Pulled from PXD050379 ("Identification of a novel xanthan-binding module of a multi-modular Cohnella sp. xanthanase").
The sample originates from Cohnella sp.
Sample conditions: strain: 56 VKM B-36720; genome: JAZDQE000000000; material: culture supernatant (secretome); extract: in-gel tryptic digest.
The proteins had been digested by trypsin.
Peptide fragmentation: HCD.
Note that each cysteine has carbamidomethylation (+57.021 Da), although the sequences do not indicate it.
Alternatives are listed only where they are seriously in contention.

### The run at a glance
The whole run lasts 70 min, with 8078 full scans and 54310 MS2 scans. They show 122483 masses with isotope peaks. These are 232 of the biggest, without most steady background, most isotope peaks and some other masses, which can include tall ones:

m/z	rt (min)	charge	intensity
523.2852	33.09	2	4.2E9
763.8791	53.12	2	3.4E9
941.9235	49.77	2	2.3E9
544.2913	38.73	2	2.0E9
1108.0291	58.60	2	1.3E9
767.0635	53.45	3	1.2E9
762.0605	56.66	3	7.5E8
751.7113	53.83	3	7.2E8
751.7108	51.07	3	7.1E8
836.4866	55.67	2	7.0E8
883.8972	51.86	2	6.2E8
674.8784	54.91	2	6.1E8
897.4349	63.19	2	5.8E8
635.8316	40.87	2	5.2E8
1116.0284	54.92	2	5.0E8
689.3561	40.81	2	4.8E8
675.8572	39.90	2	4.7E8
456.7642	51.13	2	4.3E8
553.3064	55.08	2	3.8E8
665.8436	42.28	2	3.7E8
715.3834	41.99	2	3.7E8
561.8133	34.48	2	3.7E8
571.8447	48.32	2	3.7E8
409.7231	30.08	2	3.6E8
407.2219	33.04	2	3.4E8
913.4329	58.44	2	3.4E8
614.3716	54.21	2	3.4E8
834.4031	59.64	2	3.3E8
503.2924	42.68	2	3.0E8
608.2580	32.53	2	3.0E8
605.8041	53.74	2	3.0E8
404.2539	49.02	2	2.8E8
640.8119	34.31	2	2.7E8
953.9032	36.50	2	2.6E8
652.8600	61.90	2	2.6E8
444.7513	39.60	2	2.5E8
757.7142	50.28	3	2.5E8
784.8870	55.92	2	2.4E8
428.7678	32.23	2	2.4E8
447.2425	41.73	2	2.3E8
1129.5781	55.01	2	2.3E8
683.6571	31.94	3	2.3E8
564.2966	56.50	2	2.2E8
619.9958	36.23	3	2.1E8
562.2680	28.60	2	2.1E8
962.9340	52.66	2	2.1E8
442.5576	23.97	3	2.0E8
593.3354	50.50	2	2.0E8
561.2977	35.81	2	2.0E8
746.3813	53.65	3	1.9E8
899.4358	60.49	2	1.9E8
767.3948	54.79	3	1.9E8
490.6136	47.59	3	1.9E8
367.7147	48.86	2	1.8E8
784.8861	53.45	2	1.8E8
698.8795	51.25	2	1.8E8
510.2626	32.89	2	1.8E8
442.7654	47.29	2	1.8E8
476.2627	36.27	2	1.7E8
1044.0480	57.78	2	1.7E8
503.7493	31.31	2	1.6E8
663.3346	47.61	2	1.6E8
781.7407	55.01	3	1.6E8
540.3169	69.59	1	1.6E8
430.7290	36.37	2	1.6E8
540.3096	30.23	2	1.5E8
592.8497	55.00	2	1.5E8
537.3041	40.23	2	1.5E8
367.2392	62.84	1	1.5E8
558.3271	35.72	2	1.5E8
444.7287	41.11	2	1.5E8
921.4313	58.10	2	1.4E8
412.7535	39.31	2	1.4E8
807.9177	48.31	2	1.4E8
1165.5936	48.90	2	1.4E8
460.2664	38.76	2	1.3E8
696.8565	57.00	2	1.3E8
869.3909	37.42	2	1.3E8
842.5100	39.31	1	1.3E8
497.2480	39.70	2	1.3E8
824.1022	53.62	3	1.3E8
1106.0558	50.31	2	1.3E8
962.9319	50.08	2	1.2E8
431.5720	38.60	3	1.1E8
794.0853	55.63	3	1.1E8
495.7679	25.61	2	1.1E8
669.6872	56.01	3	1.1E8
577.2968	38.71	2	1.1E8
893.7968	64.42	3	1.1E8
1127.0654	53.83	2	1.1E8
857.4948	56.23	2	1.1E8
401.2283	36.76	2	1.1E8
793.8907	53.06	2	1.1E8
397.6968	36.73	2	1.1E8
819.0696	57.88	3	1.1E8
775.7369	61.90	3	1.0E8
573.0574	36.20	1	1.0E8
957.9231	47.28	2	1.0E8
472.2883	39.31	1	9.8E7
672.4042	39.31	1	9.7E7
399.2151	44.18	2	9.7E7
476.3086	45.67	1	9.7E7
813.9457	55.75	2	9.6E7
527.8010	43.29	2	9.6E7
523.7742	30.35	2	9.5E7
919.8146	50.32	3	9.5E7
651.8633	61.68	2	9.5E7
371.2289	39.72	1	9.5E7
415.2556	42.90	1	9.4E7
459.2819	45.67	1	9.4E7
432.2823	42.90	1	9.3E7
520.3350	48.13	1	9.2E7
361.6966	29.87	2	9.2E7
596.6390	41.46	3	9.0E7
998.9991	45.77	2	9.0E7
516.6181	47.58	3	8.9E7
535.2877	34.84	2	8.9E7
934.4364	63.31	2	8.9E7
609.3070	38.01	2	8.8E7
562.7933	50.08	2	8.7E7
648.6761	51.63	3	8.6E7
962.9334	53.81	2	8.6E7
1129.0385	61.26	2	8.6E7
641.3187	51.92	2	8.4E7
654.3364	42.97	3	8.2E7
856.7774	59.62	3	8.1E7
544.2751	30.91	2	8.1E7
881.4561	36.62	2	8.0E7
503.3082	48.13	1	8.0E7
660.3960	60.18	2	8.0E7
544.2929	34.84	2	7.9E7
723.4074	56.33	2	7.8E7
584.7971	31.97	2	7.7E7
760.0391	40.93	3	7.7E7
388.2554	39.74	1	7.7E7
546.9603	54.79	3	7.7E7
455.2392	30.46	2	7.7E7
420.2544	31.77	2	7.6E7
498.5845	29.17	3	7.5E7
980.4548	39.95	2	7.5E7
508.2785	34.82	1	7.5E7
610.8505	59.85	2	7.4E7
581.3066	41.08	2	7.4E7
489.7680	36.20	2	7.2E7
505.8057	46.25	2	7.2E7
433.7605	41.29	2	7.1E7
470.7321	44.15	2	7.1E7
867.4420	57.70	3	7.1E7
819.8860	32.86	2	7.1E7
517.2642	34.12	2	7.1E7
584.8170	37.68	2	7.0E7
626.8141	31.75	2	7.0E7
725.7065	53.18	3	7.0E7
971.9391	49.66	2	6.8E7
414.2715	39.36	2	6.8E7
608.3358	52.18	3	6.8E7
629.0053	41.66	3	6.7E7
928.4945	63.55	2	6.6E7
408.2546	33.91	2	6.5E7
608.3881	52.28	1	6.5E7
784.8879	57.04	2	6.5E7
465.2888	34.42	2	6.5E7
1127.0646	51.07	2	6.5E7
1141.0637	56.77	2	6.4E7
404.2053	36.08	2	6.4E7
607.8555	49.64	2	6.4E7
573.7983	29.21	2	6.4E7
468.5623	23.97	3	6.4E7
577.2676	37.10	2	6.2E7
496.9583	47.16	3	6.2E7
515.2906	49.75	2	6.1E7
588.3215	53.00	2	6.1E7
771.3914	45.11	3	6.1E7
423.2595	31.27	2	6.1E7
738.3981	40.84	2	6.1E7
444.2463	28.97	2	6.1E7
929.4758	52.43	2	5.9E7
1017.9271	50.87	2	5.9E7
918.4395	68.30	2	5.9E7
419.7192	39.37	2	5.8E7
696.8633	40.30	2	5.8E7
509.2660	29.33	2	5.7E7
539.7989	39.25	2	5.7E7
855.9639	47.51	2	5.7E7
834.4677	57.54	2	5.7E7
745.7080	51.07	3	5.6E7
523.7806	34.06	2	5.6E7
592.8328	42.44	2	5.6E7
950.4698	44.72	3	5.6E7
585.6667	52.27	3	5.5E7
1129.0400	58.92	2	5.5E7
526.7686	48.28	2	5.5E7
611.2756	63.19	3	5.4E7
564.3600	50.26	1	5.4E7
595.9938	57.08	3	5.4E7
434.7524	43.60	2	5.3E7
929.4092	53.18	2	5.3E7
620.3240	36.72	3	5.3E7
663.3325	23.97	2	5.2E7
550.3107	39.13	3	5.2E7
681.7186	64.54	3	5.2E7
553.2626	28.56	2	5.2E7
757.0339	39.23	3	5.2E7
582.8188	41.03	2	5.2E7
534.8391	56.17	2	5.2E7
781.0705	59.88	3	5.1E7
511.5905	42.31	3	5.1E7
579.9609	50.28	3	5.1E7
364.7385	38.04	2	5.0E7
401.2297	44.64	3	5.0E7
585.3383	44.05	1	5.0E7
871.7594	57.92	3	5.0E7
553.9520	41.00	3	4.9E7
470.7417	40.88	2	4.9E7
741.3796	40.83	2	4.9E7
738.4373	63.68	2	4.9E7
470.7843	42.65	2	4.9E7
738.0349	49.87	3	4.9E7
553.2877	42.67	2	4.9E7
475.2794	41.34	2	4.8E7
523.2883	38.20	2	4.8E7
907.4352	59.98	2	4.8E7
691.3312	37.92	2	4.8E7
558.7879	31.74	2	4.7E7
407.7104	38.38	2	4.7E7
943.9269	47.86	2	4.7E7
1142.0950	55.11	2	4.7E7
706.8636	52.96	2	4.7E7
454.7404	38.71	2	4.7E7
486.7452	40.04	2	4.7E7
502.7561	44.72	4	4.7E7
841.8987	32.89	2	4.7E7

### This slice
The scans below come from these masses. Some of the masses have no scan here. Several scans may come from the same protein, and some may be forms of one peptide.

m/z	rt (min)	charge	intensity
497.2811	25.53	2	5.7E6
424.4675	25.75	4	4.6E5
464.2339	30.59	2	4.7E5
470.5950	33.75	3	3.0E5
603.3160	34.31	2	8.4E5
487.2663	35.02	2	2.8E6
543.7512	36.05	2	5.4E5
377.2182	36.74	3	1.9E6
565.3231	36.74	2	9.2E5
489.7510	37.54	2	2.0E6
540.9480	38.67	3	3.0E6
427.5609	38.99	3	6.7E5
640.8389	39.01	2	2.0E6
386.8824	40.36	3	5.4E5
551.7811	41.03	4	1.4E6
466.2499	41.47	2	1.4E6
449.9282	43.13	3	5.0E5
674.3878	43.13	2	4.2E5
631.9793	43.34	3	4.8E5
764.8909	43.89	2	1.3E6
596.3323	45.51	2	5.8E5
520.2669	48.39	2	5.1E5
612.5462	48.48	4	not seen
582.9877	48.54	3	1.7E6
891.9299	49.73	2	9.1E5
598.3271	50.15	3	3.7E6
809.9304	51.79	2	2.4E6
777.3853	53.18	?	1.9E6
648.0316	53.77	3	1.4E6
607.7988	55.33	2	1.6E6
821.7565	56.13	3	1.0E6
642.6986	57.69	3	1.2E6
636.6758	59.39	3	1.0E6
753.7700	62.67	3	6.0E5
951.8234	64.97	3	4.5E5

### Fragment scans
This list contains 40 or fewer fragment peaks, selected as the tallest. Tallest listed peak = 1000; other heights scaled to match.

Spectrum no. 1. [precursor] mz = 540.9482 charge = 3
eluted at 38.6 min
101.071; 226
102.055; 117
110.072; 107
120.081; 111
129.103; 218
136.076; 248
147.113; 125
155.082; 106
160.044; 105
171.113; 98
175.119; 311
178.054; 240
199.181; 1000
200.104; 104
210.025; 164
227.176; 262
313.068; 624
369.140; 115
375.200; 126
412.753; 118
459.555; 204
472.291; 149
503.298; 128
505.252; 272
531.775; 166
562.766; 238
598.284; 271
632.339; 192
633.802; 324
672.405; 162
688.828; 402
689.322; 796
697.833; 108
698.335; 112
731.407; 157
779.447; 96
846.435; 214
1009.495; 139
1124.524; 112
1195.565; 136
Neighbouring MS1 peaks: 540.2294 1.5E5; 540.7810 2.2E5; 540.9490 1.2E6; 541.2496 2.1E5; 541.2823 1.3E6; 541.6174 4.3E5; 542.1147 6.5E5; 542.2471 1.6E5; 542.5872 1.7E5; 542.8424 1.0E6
Peak assignments: 175.119 = y1 | 375.200 = y3 | 503.298 = y4 | 632.339 = y5 | 731.407 = y6 | 846.435 = y7 | 1009.495 = y8 | 505.252 = y8(2+) | 1124.524 = y9 | 562.766 = y9(2+) | 1195.565 = y10 | 598.284 = y10(2+) | 633.802 = y11(2+) | 697.833 = y12(2+) | 227.176 = b2 | 688.828 = y12-H2O(2+) | 689.322 = y12-NH3(2+) | 199.181 = a2 | 200.104 = internal QA | 101.071 = Imm-Q | 102.055 = Imm-E | 136.076 = Imm-Y | 698.335 = y12(2+) M+1
Possible identities:
- LIQAADYDVEKAER (prob. 99%)
Source protein: ATP-dependent Clp protease ATP-binding subunit ClpX (clpX, A0ABT6TDD7, Cohnella hashimotonis)

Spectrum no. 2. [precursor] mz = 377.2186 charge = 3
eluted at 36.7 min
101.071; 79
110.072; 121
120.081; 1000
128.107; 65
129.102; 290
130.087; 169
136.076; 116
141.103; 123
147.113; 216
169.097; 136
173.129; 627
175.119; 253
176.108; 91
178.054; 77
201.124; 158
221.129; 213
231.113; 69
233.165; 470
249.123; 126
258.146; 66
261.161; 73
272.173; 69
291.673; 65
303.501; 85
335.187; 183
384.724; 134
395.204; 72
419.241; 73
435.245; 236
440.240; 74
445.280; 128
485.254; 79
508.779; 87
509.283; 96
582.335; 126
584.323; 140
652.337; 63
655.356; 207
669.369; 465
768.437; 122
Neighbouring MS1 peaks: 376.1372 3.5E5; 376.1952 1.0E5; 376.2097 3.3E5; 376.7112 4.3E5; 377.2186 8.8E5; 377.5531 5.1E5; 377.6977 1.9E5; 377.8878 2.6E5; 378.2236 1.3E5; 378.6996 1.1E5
Peak assignments: 147.113 = y1 | 445.280 = y4 | 582.335 = y5 | 291.673 = y5(2+) | 669.369 = y6 | 335.187 = y6(2+) | 768.437 = y7 | 384.724 = y7(2+) | 435.245 = y8(2+) | 508.779 = y9(2+) | 261.161 = b2 | 129.102 = y1-H2O | 130.087 = y1-NH3 | 258.146 = y2-NH3 | 652.337 = y6-NH3 | 419.241 = b8-H2O(2+) | 233.165 = a2 | 173.129 = internal TV-CO | 201.124 = internal TV | 221.129 = internal FT-CO | 231.113 = internal FT-H2O | 249.123 = internal FT | 395.204 = internal SHGI | 101.071 = Imm-Q | 110.072 = Imm-H | 120.081 = Imm-F | 509.283 = y9(2+) M+1
Possible identities:
- LFTVSHGIQK (prob. 99%)
Source protein: Methionine aminopeptidase (map, A0ABT6T9B9, Cohnella hashimotonis)

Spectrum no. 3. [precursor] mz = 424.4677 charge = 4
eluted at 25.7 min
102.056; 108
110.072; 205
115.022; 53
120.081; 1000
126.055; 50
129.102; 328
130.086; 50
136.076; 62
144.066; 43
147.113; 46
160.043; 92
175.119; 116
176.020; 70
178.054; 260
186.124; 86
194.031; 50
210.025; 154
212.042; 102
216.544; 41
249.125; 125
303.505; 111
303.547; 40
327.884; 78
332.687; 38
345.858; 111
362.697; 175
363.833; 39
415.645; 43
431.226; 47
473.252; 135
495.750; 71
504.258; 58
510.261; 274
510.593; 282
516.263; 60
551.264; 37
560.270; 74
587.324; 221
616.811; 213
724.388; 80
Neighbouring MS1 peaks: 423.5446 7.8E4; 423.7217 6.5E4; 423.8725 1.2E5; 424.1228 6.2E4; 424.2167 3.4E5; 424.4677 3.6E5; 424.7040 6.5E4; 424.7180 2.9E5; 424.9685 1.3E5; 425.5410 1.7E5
Peak assignments: 175.119 = y1 | 587.324 = y5 | 724.388 = y6 | 362.697 = y6(2+) | 431.226 = y7(2+) | 495.750 = y8(2+) | 560.270 = y9(2+) | 616.811 = y10(2+) | 473.252 = y12(3+) | 516.263 = y13(3+) | 551.264 = y9-H2O(2+) | 249.125 = a2 | 186.124 = internal GK | 102.056 = Imm-E | 110.072 = Imm-H | 120.081 = Imm-F
Possible identities:
- FEGKLEEHHGNLQR at M+1 (prob. 99%)
Source protein: ATP-dependent protease subunit HslV (hslV, A0A3D9KJ25, Cohnella phaseoli)

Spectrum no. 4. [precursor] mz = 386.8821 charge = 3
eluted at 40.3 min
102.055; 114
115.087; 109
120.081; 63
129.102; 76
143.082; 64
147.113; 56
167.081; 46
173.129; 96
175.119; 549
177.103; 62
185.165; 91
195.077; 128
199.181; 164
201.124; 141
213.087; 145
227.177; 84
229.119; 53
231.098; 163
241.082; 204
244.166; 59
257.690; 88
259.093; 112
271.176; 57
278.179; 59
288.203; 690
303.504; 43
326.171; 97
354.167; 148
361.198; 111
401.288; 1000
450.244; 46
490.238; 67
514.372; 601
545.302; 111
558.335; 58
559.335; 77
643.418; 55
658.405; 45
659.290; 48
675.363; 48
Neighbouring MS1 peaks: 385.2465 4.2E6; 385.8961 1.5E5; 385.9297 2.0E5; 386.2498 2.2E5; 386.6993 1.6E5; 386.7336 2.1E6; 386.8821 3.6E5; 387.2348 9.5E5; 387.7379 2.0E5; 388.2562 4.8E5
Peak assignments: 175.119 = y1 | 361.198 = y2 | 675.363 = y5 | 143.082 = b2 | 450.244 = y7-H2O(2+) | 115.087 = a2 | 102.055 = Imm-E
Possible identities:
- AAVELAKDWR (prob. 90%)
Source protein: ATP-dependent protease subunit HslV (hslV, A0A3D9KJ25, Cohnella phaseoli)

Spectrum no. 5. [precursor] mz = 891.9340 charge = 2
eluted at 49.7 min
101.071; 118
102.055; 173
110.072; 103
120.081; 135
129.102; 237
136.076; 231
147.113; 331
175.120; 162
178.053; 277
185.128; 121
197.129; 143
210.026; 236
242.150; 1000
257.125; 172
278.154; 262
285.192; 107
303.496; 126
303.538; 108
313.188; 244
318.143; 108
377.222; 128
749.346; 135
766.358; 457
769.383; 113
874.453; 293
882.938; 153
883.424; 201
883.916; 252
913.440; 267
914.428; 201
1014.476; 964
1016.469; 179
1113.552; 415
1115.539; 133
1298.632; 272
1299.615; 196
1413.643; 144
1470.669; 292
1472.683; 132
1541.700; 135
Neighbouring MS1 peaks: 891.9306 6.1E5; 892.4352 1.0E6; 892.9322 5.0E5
Peak assignments: 147.113 = y1 | 278.154 = y2 | 377.222 = y3 | 766.358 = y7 | 913.440 = y8 | 1014.476 = y9 | 1113.552 = y10 | 1298.632 = y12 | 1413.643 = y13 | 1470.669 = y14 | 1541.700 = y15 | 242.150 = b3 | 313.188 = b4 | 769.383 = b9 | 129.102 = y1-H2O | 101.071 = a2 | 285.192 = a4 | 882.938 = precursor-H2O(2+) | 883.424 = precursor-NH3(2+) | 185.128 = internal AI | 120.081 = Imm-F
Possible identities:
- GAIAGDGQVTFGNSMVMK (prob. 99%)
Source protein: ATP-dependent protease subunit HslV (hslV, A0A3D9KJ25, Cohnella phaseoli)

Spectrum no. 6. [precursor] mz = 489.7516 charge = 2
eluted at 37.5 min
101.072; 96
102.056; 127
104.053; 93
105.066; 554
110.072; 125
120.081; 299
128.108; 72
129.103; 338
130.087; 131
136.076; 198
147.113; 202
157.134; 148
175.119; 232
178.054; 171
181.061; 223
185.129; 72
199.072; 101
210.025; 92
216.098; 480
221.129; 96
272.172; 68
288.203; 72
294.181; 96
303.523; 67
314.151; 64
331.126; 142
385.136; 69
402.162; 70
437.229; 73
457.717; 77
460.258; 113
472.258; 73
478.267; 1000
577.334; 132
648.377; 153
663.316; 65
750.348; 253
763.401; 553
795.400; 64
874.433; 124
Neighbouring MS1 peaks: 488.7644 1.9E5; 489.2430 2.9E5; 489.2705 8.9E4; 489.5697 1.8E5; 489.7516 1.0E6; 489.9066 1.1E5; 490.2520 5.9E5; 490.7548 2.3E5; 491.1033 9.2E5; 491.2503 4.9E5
Peak assignments: 147.113 = y1 | 294.181 = y2 | 478.267 = y4 | 577.334 = y5 | 648.377 = y6 | 763.401 = y7 | 216.098 = b2 | 331.126 = b3 | 402.162 = b4 | 129.103 = y1-H2O | 130.087 = y1-NH3 | 460.258 = y4-H2O | 874.433 = y8-NH3 | 437.229 = y8-H2O(2+) | 199.072 = b2-NH3 | 385.136 = b4-NH3 | 101.072 = Imm-Q | 120.081 = Imm-F
Possible identities:
- SQDAVPSFK (prob. 99%)
Source protein: Methionine aminopeptidase (map, A0ABT6T9B9, Cohnella hashimotonis)

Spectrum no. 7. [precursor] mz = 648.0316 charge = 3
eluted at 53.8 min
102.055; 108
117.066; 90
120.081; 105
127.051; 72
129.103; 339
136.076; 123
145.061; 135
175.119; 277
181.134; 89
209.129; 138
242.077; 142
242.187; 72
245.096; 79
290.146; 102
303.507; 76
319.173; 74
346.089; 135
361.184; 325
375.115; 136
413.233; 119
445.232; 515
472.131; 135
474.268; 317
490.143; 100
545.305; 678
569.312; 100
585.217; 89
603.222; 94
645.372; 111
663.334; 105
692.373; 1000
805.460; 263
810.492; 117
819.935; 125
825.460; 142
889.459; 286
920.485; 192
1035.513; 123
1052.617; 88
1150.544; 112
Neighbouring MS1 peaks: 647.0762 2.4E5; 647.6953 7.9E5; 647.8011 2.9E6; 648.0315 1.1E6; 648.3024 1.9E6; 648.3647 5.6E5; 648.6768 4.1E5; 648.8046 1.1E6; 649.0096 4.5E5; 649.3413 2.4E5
Peak assignments: 175.119 = y1 | 319.173 = y3 | 645.372 = y6 | 889.459 = y8 | 445.232 = y8(2+) | 242.187 = b2 | 810.492 = b8 | 1052.617 = b10 | 825.460 = y8-CH4SO | 413.233 = y8-CH4SO(2+) | 569.312 = internal PGMVLA | 102.055 = Imm-E
Possible identities:
- LKPGMVLAIEPM[+15.9949]VNLGSR at M+1 (prob. 85%)
Source protein: Methionine aminopeptidase (map, A0ABT6T9B9, Cohnella hashimotonis)

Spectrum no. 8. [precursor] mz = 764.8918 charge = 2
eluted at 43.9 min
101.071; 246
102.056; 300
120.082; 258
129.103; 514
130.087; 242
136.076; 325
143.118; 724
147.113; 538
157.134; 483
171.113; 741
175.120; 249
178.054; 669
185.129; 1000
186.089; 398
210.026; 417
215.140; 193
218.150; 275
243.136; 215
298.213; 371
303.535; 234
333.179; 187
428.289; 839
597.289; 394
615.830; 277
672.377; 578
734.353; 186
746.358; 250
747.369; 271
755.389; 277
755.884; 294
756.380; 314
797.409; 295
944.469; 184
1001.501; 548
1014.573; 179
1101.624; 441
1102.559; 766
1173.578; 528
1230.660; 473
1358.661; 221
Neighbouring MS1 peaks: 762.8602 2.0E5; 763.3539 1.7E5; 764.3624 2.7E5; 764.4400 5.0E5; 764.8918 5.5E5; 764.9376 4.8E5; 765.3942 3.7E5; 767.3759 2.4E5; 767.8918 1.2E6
Peak assignments: 147.113 = y1 | 218.150 = y2 | 333.179 = y3 | 597.289 = y5 | 797.409 = y7 | 944.469 = y8 | 1001.501 = y9 | 1102.559 = y10 | 1173.578 = y11 | 1358.661 = y13 | 171.113 = b2 | 129.103 = y1-H2O | 130.087 = y1-NH3 | 143.118 = a2 | 755.884 = precursor-H2O(2+) | 756.380 = precursor-NH3(2+) | 186.089 = internal GQ | 101.071 = Imm-Q | 120.082 = Imm-F | 136.076 = Imm-Y
Possible identities:
- AVGQATGFTVTYDAK (prob. 99%)
Source protein: Stalk domain-containing protein (KB449_08190, A0ABT6TGJ7, Cohnella hashimotonis)

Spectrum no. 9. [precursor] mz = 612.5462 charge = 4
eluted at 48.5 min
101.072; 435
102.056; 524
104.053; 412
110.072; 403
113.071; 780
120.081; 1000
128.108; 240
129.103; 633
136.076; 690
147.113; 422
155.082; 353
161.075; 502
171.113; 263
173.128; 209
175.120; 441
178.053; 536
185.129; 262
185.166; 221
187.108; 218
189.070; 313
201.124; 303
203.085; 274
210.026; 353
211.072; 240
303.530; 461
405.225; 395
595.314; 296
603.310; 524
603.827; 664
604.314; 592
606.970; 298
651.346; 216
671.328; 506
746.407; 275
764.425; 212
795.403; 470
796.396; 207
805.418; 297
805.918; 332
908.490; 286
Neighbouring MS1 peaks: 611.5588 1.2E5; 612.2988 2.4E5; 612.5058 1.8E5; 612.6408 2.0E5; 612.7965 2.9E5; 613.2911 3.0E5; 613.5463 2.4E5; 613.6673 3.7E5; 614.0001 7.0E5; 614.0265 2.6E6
Peak assignments: none made
Possible identities: no confident match

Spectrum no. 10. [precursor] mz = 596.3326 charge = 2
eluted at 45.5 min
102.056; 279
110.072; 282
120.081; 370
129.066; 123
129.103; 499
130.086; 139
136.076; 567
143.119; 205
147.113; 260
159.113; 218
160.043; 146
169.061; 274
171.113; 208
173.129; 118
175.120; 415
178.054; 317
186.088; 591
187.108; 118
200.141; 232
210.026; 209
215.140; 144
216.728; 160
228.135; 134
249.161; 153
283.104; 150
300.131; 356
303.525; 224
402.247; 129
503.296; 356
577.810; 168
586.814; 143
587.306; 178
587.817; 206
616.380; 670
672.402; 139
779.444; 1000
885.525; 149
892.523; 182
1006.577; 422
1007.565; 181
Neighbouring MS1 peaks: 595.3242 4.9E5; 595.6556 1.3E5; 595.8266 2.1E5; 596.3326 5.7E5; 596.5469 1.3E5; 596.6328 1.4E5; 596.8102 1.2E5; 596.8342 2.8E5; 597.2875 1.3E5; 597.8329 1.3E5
Peak assignments: 175.120 = y1 | 402.247 = y3 | 503.296 = y4 | 616.380 = y5 | 779.444 = y6 | 892.523 = y7 | 1006.577 = y8 | 186.088 = b2 | 300.131 = b3 | 169.061 = b2-NH3 | 283.104 = b3-NH3 | 587.817 = precursor-NH3(2+) | 200.141 = internal NL-CO | 215.140 = internal LT | 228.135 = internal NL | 136.076 = Imm-Y
Possible identities:
- GQNLYLTINR (prob. 99%)
Source protein: Penicillin-binding transpeptidase domain-containing protein (KB449_04740, A0ABT6TBN9, Cohnella hashimotonis)

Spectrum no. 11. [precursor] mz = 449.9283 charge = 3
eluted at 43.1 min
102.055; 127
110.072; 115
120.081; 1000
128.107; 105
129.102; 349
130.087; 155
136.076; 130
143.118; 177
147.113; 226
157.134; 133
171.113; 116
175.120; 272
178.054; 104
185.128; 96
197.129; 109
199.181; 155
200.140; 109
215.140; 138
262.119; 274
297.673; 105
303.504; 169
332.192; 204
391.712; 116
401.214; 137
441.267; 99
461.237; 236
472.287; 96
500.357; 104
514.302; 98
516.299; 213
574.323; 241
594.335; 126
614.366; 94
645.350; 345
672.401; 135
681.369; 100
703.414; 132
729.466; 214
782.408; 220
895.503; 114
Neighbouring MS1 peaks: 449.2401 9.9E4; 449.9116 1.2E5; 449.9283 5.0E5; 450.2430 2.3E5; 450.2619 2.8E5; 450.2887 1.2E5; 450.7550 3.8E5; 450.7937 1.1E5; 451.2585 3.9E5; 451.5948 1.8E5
Peak assignments: 147.113 = y1 | 332.192 = y3 | 461.237 = y4 | 574.323 = y5 | 645.350 = y6 | 703.414 = b7 | 129.102 = y1-H2O | 130.087 = y1-NH3 | 614.366 = b6-H2O | 102.055 = Imm-E | 120.081 = Imm-F
Possible identities:
- KVIGFSAALEGQK (prob. 90%)
Source protein: ATP-dependent Clp protease ATP-binding subunit ClpX (clpX, A0ABT6TDD7, Cohnella hashimotonis)

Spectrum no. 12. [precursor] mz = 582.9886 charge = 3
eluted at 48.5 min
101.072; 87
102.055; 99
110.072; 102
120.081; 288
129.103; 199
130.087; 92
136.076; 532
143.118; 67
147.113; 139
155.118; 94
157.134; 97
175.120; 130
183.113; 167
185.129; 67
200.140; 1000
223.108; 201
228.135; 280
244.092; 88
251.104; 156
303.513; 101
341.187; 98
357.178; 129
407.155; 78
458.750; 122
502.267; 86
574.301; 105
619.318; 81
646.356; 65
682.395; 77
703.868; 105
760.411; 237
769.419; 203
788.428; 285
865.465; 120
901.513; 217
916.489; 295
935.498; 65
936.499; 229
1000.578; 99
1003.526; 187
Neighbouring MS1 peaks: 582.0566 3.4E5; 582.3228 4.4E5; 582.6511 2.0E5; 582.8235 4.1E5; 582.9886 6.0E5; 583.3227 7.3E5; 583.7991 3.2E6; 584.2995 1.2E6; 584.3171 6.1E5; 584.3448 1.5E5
Peak assignments: 147.113 = y1 | 788.428 = y7 | 901.513 = y8 | 1000.578 = y9 | 646.356 = y11(2+) | 703.868 = y12(2+) | 760.411 = y13(2+) | 228.135 = b2 | 129.103 = y1-H2O | 130.087 = y1-NH3 | 200.140 = a2 | 244.092 = internal DQ | 357.178 = internal LDQ | 407.155 = internal DQY | 101.072 = Imm-Q | 102.055 = Imm-E | 136.076 = Imm-Y
Possible identities:
- NILDQYVIGQEQAKK (prob. 99%)
Source protein: ATP-dependent Clp protease ATP-binding subunit ClpX (clpX, A0ABT6TDD7, Cohnella hashimotonis)
Likely interfering peptide: YSFSDIIGHK/2 at m/z 583.80, with 251.104 = b2 | 682.395 = y6 | 769.419 = y7 | 916.489 = y8 | 1003.526 = y9

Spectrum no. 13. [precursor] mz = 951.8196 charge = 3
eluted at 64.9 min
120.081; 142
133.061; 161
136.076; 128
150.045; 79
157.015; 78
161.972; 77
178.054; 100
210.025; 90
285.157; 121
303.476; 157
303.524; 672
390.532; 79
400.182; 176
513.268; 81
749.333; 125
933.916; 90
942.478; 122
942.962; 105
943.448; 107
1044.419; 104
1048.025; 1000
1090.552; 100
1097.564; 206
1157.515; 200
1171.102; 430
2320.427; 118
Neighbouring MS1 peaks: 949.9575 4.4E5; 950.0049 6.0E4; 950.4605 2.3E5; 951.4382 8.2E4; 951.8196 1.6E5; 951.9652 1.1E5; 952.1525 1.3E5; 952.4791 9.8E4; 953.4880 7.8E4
Peak assignments: none made
Possible identities: not identified

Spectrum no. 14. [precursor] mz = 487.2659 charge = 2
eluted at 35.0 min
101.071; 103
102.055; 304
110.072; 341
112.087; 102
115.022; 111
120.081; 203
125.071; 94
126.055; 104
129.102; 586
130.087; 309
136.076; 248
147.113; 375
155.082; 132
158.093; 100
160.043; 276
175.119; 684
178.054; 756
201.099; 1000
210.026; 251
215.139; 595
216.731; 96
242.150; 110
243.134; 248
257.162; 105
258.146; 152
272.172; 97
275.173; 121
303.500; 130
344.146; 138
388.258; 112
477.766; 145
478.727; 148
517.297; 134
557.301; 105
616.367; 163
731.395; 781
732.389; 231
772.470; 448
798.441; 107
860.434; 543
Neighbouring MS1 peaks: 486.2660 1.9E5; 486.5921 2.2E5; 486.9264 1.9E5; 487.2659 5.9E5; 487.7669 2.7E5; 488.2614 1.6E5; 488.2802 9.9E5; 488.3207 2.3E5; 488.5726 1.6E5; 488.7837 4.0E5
Peak assignments: 147.113 = y1 | 275.173 = y2 | 388.258 = y3 | 517.297 = y4 | 616.367 = y5 | 731.395 = y6 | 860.434 = y7 | 243.134 = b2 | 129.102 = y1-H2O | 130.087 = y1-NH3 | 257.162 = y2-H2O | 258.146 = y2-NH3 | 215.139 = a2 | 344.146 = internal EDV | 101.071 = Imm-Q | 102.055 = Imm-E
Possible identities:
- IEDVELQK (prob. 99%)
Source protein: ATP-dependent Clp protease ATP-binding subunit ClpX (clpX, A0ABT6TDD7, Cohnella hashimotonis)

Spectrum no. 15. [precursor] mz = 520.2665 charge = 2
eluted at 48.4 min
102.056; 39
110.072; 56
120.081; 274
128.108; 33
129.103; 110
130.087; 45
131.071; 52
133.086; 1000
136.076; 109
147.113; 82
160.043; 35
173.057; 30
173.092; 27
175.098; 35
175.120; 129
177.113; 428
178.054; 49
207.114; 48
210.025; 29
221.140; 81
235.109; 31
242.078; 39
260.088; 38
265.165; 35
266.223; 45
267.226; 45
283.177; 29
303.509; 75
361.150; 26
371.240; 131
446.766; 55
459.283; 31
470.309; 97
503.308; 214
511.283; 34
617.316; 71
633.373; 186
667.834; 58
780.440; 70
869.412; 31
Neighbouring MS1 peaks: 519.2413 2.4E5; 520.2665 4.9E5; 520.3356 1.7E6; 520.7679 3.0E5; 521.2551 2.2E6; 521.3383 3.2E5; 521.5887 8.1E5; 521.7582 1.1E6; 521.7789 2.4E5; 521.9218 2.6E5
Peak assignments: 175.120 = y1 | 371.240 = y3 | 470.309 = y4 | 633.373 = y5 | 780.440 = y6 | 173.057 = b2 | 260.088 = b3 | 242.078 = b3-H2O | 120.081 = Imm-F | 136.076 = Imm-Y
Possible identities:
- DGSFYVPVR (prob. 99%)
Source protein: Stalk domain-containing protein (KB449_08190, A0ABT6TGJ7, Cohnella hashimotonis)

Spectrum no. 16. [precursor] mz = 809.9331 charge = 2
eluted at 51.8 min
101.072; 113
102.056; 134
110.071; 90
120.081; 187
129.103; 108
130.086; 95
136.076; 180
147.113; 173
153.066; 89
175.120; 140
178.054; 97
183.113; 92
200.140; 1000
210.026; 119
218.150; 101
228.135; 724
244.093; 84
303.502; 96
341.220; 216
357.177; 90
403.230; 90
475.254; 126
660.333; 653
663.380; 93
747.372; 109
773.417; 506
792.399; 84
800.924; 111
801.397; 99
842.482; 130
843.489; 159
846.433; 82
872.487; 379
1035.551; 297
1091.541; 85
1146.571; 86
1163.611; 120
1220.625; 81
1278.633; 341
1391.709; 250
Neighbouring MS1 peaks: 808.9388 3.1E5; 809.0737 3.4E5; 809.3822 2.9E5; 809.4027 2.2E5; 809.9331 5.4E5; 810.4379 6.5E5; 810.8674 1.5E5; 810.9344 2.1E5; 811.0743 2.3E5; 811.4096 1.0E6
Against scan 12, this peptide measures about 128.09 Da lighter. The peaks in common include scan 12's b2 and y1. Shifted by that mass: that scan's y7 to 660.333 (y6 here), y8 to 773.417 (y7 here), y9 to 872.487 (y8 here).
Peak assignments: 147.113 = y1 | 218.150 = y2 | 475.254 = y4 | 660.333 = y6 | 773.417 = y7 | 872.487 = y8 | 1035.551 = y9 | 1163.611 = y10 | 1278.633 = y11 | 1391.709 = y12 | 228.135 = b2 | 341.220 = b3 | 747.372 = b6 | 846.433 = b7 | 129.103 = y1-H2O | 130.086 = y1-NH3 | 200.140 = a2 | 800.924 = precursor-H2O(2+) | 244.093 = internal DQ | 357.177 = internal LDQ | 101.072 = Imm-Q | 102.056 = Imm-E | 136.076 = Imm-Y
Possible identities:
- NILDQYVIGQEQAK (prob. 99%)
Source protein: ATP-dependent Clp protease ATP-binding subunit ClpX (clpX, A0ABT6TDD7, Cohnella hashimotonis)

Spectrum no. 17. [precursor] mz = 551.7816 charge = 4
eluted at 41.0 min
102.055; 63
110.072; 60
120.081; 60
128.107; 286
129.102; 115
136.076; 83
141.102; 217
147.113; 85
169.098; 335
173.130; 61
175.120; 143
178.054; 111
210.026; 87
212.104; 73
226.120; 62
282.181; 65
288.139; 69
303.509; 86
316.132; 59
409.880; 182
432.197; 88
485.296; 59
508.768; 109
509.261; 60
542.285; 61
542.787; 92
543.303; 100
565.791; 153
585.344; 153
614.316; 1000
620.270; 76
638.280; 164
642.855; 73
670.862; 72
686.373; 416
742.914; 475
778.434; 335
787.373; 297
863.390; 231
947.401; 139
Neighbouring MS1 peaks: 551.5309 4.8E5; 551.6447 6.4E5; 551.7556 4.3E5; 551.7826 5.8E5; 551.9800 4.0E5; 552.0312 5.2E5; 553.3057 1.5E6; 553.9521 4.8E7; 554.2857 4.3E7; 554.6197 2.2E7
Peak assignments: 175.120 = y1 | 485.296 = y4 | 508.768 = y9(2+) | 565.791 = y10(2+) | 614.316 = y11(2+) | 409.880 = y11(3+) | 670.862 = y12(2+) | 638.280 = b5 | 863.390 = b7 | 432.197 = b7(2+) | 778.434 = y7-H2O | 620.270 = b5-H2O | 102.055 = a1 | 212.104 = internal PN | 226.120 = internal PQ | 110.072 = Imm-H | 136.076 = Imm-Y
Possible identities:
- ELHEEPQIPNYGVPDRGPR at M+1 (prob. 90%)
Source protein: Methionine aminopeptidase (map, A0ABT6T9B9, Cohnella hashimotonis)

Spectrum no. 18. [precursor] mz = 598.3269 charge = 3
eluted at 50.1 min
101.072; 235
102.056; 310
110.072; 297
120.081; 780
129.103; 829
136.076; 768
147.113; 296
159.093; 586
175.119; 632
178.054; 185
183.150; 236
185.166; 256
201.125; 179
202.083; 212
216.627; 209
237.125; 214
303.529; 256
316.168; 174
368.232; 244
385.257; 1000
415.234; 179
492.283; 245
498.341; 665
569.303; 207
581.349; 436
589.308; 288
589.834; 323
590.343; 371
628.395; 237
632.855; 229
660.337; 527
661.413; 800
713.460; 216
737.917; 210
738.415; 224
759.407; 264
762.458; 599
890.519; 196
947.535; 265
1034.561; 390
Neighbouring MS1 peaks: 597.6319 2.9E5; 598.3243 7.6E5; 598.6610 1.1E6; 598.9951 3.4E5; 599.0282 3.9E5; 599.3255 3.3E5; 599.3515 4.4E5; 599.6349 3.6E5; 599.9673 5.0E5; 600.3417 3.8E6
Peak assignments: none made
Possible identities: unknown

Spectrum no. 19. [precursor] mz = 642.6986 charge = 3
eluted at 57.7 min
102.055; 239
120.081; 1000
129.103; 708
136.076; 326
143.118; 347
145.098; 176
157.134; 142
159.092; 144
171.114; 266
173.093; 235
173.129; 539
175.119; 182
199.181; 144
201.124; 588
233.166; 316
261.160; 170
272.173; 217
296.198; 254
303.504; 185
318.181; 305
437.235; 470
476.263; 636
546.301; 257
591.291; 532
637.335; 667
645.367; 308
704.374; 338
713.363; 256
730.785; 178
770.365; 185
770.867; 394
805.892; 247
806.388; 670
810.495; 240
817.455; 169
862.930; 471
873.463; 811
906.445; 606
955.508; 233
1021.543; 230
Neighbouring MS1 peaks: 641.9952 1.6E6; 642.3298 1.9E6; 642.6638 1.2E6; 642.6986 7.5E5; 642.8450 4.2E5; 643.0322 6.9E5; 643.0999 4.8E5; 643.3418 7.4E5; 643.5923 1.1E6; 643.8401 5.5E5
Peak assignments: 175.119 = y1 | 546.301 = y5 | 645.367 = y6 | 873.463 = y8 | 437.235 = y8(2+) | 810.495 = b8 | 102.055 = Imm-E
Possible identities:
- LKPGMVLAIEPMVNLGSR at M+1 (prob. 90%)
Source protein: Methionine aminopeptidase (map, A0ABT6T9B9, Cohnella hashimotonis)

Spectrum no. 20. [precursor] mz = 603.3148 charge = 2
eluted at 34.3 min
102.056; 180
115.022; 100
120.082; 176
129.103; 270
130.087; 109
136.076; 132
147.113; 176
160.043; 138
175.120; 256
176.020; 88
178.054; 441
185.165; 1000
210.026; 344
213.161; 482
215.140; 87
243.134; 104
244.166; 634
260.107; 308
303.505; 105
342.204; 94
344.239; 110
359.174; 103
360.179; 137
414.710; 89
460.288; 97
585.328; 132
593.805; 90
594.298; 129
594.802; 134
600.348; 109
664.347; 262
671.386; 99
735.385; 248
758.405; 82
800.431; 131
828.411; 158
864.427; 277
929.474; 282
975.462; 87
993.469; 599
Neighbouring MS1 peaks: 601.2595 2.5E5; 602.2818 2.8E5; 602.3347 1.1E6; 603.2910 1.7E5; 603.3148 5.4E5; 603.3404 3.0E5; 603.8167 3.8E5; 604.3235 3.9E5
Peak assignments: 175.120 = y1 | 460.288 = y4 | 664.347 = y6 | 735.385 = y7 | 864.427 = y8 | 993.469 = y9 | 213.161 = b2 | 342.204 = b3 | 600.348 = y6-CH4SO | 671.386 = y7-CH4SO | 800.431 = y8-CH4SO | 929.474 = y9-CH4SO | 975.462 = y9-H2O | 185.165 = a2 | 594.802 = precursor-NH3(2+) | 215.140 = internal IE-CO | 243.134 = internal IE | 102.056 = Imm-E
Possible identities:
- VIEEAGM[+15.9949]SVVR (prob. 99%)
Source protein: Methionine aminopeptidase (map, A0ABT6T9B9, Cohnella hashimotonis)

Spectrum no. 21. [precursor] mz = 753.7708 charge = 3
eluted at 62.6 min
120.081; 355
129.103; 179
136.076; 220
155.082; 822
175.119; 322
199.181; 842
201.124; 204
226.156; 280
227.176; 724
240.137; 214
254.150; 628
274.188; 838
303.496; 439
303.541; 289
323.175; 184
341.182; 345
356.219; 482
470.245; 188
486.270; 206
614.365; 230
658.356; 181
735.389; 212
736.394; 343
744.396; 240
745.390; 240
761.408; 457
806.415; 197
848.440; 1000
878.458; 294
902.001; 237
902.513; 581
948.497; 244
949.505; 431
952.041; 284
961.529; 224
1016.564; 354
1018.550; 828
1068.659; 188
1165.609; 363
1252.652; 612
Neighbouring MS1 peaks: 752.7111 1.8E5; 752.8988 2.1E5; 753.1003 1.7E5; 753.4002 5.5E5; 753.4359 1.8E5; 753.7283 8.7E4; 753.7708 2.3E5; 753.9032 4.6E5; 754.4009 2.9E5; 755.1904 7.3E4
Peak assignments: 175.119 = y1 | 274.188 = y2 | 486.270 = y4 | 614.365 = y5 | 902.001 = y17(2+) | 227.176 = b2 | 356.219 = b3 | 199.181 = a2 | 341.182 = internal KPD | 136.076 = Imm-Y
Possible identities:
- LLEVTEASLYAGLALVKPDVR at M+2 (prob. 90%)
Source protein: Methionine aminopeptidase (map, A0ABT6T9B9, Cohnella hashimotonis)

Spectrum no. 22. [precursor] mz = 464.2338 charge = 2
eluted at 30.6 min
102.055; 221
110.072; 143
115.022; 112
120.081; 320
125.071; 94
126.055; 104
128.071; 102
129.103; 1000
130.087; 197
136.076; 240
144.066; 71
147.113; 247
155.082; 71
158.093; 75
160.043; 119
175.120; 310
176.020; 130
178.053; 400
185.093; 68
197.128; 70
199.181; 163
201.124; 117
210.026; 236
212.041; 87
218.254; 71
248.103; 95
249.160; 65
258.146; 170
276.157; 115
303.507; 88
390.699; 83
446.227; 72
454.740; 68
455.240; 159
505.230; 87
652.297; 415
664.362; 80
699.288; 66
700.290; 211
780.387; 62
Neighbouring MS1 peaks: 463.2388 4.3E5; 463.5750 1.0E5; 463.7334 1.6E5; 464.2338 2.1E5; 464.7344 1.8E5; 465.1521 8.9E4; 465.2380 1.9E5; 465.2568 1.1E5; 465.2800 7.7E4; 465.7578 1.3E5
Peak assignments: 147.113 = y1 | 276.157 = y2 | 505.230 = y4 | 780.387 = y6 | 390.699 = y6(2+) | 652.297 = b5 | 129.103 = y1-H2O | 130.087 = y1-NH3 | 258.146 = y2-H2O | 102.055 = Imm-E | 120.081 = Imm-F
Possible identities:
- FKFNDEK (prob. 95%)
Source protein: ATP-dependent Clp protease ATP-binding subunit ClpX (clpX, A0ABT6TDD7, Cohnella hashimotonis)

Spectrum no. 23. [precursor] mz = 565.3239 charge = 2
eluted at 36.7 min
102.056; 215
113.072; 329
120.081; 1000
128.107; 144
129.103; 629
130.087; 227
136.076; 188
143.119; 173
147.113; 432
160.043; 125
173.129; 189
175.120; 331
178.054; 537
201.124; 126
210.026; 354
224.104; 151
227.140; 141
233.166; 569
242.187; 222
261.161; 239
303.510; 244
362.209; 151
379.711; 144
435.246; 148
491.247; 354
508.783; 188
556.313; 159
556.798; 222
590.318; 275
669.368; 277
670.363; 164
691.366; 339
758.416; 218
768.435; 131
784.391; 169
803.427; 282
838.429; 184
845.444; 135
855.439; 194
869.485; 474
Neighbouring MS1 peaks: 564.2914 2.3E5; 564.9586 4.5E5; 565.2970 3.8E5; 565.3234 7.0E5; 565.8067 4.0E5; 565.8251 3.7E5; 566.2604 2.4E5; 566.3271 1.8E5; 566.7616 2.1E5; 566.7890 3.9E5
The same neutral mass as scan 2, in a different charge state and at about the same time. The peaks in common include scan 2's b2, y1, y6, y7, y8(2+) and y9(2+).
Peak assignments: 147.113 = y1 | 669.368 = y6 | 768.435 = y7 | 869.485 = y8 | 435.246 = y8(2+) | 508.783 = y9(2+) | 261.161 = b2 | 362.209 = b3 | 129.103 = y1-H2O | 130.087 = y1-NH3 | 233.166 = a2 | 556.313 = precursor-H2O(2+) | 120.081 = Imm-F
Possible identities:
- LFTVSHGIQK (prob. 99%)
Source protein: Methionine aminopeptidase (map, A0ABT6T9B9, Cohnella hashimotonis)

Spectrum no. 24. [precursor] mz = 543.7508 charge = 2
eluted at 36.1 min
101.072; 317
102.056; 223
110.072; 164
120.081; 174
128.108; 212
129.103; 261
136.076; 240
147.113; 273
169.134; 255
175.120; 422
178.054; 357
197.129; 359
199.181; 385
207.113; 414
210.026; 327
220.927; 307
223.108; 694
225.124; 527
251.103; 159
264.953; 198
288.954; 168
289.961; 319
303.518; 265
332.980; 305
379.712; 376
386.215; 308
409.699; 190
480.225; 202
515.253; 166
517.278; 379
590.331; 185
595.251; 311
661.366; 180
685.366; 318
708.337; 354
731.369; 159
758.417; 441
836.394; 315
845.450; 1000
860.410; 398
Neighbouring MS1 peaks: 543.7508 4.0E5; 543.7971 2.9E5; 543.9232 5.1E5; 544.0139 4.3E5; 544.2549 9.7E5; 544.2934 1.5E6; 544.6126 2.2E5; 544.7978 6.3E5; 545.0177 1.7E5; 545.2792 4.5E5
Peak assignments: 175.120 = y1 | 480.225 = y4 | 595.251 = y5 | 708.337 = y6 | 836.394 = y7 | 251.103 = b2 | 409.699 = y7-H2O(2+) | 223.108 = a2 | 101.072 = Imm-Q | 136.076 = Imm-Y
Possible identities:
- SYQIDSMSR (prob. 99%)
Source protein: Penicillin-binding transpeptidase domain-containing protein (KB449_04740, A0ABT6TBN9, Cohnella hashimotonis)

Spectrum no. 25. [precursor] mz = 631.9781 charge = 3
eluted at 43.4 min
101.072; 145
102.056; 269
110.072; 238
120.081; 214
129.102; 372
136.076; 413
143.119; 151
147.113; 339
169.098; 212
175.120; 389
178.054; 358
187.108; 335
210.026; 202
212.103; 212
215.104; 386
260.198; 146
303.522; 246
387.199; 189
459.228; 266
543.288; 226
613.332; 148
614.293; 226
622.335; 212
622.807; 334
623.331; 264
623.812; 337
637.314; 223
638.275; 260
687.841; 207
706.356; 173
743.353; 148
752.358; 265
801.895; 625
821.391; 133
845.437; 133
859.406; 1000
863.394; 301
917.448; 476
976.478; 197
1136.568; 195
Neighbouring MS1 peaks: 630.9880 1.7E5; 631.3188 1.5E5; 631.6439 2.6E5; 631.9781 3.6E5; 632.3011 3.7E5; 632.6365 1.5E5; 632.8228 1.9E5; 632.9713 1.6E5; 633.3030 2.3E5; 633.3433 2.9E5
Peak assignments: 175.120 = y1 | 387.199 = y3 | 543.288 = y5 | 706.356 = y6 | 917.448 = y8 | 459.228 = y8(2+) | 638.275 = b5 | 863.394 = b7 | 976.478 = b8 | 102.056 = a1 | 101.072 = Imm-Q | 110.072 = Imm-H | 136.076 = Imm-Y
Possible identities:
- ELHEEPQIPNYGVPDR at M+1 (prob. 90%)
Source protein: Methionine aminopeptidase (map, A0ABT6T9B9, Cohnella hashimotonis)

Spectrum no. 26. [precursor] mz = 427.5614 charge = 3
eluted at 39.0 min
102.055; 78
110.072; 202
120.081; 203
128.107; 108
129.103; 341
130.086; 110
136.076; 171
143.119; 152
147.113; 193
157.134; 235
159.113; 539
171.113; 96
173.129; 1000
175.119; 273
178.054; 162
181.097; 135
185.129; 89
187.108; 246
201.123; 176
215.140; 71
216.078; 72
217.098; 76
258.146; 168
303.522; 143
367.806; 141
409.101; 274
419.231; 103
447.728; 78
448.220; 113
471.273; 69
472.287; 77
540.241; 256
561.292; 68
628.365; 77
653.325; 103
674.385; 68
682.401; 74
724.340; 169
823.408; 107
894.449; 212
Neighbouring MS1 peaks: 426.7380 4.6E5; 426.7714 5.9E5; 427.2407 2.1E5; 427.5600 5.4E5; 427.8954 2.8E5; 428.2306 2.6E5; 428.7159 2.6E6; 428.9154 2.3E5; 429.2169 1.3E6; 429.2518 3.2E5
Peak assignments: 147.113 = y1 | 724.340 = y5 | 823.408 = y6 | 894.449 = y7 | 447.728 = y7(2+) | 201.123 = b2 | 129.103 = y1-H2O | 130.086 = y1-NH3 | 173.129 = a2 | 258.146 = internal SVA | 448.220 = internal AVYN | 110.072 = Imm-H | 136.076 = Imm-Y
Possible identities:
- SLSVAVYNHYK (prob. 99%)
Source protein: ATP-dependent Clp protease ATP-binding subunit ClpX (clpX, A0ABT6TDD7, Cohnella hashimotonis)

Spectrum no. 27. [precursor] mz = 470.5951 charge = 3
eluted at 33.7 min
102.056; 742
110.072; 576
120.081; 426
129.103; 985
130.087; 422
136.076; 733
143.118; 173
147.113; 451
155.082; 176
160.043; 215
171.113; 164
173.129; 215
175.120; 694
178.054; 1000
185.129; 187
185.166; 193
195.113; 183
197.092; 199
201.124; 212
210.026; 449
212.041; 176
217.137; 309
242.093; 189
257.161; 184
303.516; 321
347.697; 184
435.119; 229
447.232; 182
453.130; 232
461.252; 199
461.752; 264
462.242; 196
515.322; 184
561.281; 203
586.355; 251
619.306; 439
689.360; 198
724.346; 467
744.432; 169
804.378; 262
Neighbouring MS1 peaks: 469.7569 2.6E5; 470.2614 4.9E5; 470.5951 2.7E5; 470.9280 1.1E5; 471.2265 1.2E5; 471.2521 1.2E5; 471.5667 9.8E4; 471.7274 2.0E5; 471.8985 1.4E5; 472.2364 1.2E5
Peak assignments: 147.113 = y1 | 447.232 = y3 | 561.281 = y4 | 724.346 = y5 | 515.322 = b5 | 586.355 = b6 | 129.103 = y1-H2O | 130.087 = y1-NH3 | 110.072 = Imm-H | 136.076 = Imm-Y
Possible identities:
- KSLSVAVYNHYK at M+1 (prob. 99%)
Source protein: ATP-dependent Clp protease ATP-binding subunit ClpX (clpX, A0ABT6TDD7, Cohnella hashimotonis)

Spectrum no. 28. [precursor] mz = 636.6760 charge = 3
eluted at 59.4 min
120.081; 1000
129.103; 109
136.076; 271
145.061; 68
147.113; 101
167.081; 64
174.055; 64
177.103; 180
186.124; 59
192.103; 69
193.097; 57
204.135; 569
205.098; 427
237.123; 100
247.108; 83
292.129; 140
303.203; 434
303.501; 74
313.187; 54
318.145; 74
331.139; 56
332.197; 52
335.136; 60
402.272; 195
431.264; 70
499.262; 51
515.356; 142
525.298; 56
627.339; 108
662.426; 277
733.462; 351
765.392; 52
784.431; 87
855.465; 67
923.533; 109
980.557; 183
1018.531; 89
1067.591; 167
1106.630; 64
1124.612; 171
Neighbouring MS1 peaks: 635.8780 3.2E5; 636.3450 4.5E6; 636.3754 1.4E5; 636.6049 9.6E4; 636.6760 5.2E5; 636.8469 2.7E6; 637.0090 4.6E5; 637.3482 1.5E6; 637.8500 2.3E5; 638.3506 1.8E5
Peak assignments: 147.113 = y1 | 204.135 = y2 | 499.262 = y5 | 784.431 = y8 | 855.465 = y9 | 1018.531 = y10 | 129.103 = y1-H2O | 186.124 = y2-H2O | 247.108 = b2-H2O | 318.145 = b3-H2O | 237.123 = a2 | 313.187 = internal ALQ | 136.076 = Imm-Y
Possible identities:
- YTALQLAQYAATLASHGK at M+1 (prob. 90%)
Source protein: Penicillin-binding transpeptidase domain-containing protein (KB449_04740, A0ABT6TBN9, Cohnella hashimotonis)

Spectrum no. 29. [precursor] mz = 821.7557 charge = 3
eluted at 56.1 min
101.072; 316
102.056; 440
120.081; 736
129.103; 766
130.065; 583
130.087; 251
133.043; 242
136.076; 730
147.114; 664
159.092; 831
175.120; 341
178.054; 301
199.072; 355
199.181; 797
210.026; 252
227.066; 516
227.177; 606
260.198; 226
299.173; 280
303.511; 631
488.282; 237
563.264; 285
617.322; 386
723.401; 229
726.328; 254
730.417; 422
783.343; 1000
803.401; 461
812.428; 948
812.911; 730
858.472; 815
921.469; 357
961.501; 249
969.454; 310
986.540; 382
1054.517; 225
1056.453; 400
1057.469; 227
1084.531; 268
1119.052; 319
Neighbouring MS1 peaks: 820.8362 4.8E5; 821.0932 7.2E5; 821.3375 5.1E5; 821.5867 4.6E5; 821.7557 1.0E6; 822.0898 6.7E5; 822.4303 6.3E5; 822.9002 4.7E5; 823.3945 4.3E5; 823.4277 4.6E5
Peak assignments: 175.120 = y1 | 488.282 = y4 | 617.322 = y5 | 730.417 = y6 | 858.472 = y8 | 986.540 = y9 | 1054.517 = y18(2+) | 1119.052 = y19(2+) | 227.177 = b2 | 803.401 = b13(2+) | 199.181 = a2 | 101.072 = Imm-Q | 102.056 = Imm-E | 120.081 = Imm-F
Possible identities:
- LLEM[+15.9949]DNVKLD[+14.0157]FEQGALEEIAR (prob. 15%)
- LLEM[+15.9949]D[+14.0157]NVKLDFEQGALEEIAR (prob. 15%)
- LLEM[+15.9949]DNVKLDFE[+14.0157]QGALEEIAR (prob. 5%)
The site of the modification is ambiguous.
Source protein: ATP-dependent Clp protease ATP-binding subunit ClpX (clpX, A0ABT6TDD7, Cohnella hashimotonis), if the peptide is right

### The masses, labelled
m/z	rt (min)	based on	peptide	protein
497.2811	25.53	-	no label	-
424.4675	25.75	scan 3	FEGKLEEHHGNLQR at M+1	hslV
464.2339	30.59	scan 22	FKFNDEK	clpX
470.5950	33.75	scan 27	KSLSVAVYNHYK at M+1	clpX
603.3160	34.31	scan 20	VIEEAGM[+15.9949]SVVR	map
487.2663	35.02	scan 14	IEDVELQK	clpX
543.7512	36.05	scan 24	SYQIDSMSR	Penicillin-binding transpeptidase domain-containing protein (A0ABT6TBN9)
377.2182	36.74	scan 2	LFTVSHGIQK	map
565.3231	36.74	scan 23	LFTVSHGIQK	map
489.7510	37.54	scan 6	SQDAVPSFK	map
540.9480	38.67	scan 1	LIQAADYDVEKAER	clpX
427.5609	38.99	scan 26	SLSVAVYNHYK	clpX
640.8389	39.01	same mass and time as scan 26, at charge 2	SLSVAVYNHYK	clpX
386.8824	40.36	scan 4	AAVELAKDWR	hslV
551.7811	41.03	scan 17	ELHEEPQIPNYGVPDRGPR at M+1	map
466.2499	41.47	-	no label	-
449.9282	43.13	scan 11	KVIGFSAALEGQK	clpX
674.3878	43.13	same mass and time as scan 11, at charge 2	KVIGFSAALEGQK	clpX
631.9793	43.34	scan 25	ELHEEPQIPNYGVPDR at M+1	map
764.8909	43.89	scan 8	AVGQATGFTVTYDAK	Stalk domain-containing protein (A0ABT6TGJ7)
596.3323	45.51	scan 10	GQNLYLTINR	Penicillin-binding transpeptidase domain-containing protein (A0ABT6TBN9)
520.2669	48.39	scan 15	DGSFYVPVR	Stalk domain-containing protein (A0ABT6TGJ7)
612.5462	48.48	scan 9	no label	-
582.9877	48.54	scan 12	NILDQYVIGQEQAKK	clpX
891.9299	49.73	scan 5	GAIAGDGQVTFGNSMVMK	hslV
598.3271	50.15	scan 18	no label	-
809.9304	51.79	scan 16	NILDQYVIGQEQAK	clpX
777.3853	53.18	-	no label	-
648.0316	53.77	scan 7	LKPGMVLAIEPM[+15.9949]VNLGSR at M+1	map
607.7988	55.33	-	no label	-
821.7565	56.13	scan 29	LLEM[+15.9949]DNVKLD[+14.0157]FEQGALEEIAR (only a guess)	clpX, if the peptide is right
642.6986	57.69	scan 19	LKPGMVLAIEPMVNLGSR at M+1	map
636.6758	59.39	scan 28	YTALQLAQYAATLASHGK at M+1	Penicillin-binding transpeptidase domain-containing protein (A0ABT6TBN9)
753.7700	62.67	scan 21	LLEVTEASLYAGLALVKPDVR at M+2	map
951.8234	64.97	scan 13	no label	-

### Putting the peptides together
- Scans 1, 11, 12, 14, 16, 22, 26 and 27: 8 peptides of ATP-dependent Clp protease ATP-binding subunit ClpX (clpX, A0ABT6TDD7, Cohnella hashimotonis). These scans cover residues 2-8, 69-94, 102-109, 162-175 and 262-274 of its 418 residues. Scan 29 may belong here too.
- Scans 2, 6, 7, 17, 19, 20, 21, 23 and 25: 7 peptides of Methionine aminopeptidase (map, A0ABT6T9B9, Cohnella hashimotonis). These scans cover residues 50-58, 122-163 and 173-209 of its 250 residues.
- Scans 3, 4 and 5: 3 peptides of ATP-dependent protease subunit HslV (hslV, A0A3D9KJ25, Cohnella phaseoli). These scans cover residues 19-36 and 68-91 of its 181 residues.
- Scans 8 and 15: 2 peptides of Stalk domain-containing protein (KB449_08190, A0ABT6TGJ7, Cohnella hashimotonis). These scans cover residues 434-448 and 491-499 of its 525 residues.
- Scans 10, 24 and 28: 3 peptides of Penicillin-binding transpeptidase domain-containing protein (KB449_04740, A0ABT6TBN9, Cohnella hashimotonis). These scans cover residues 250-258, 271-280 and 519-536 of its 682 residues.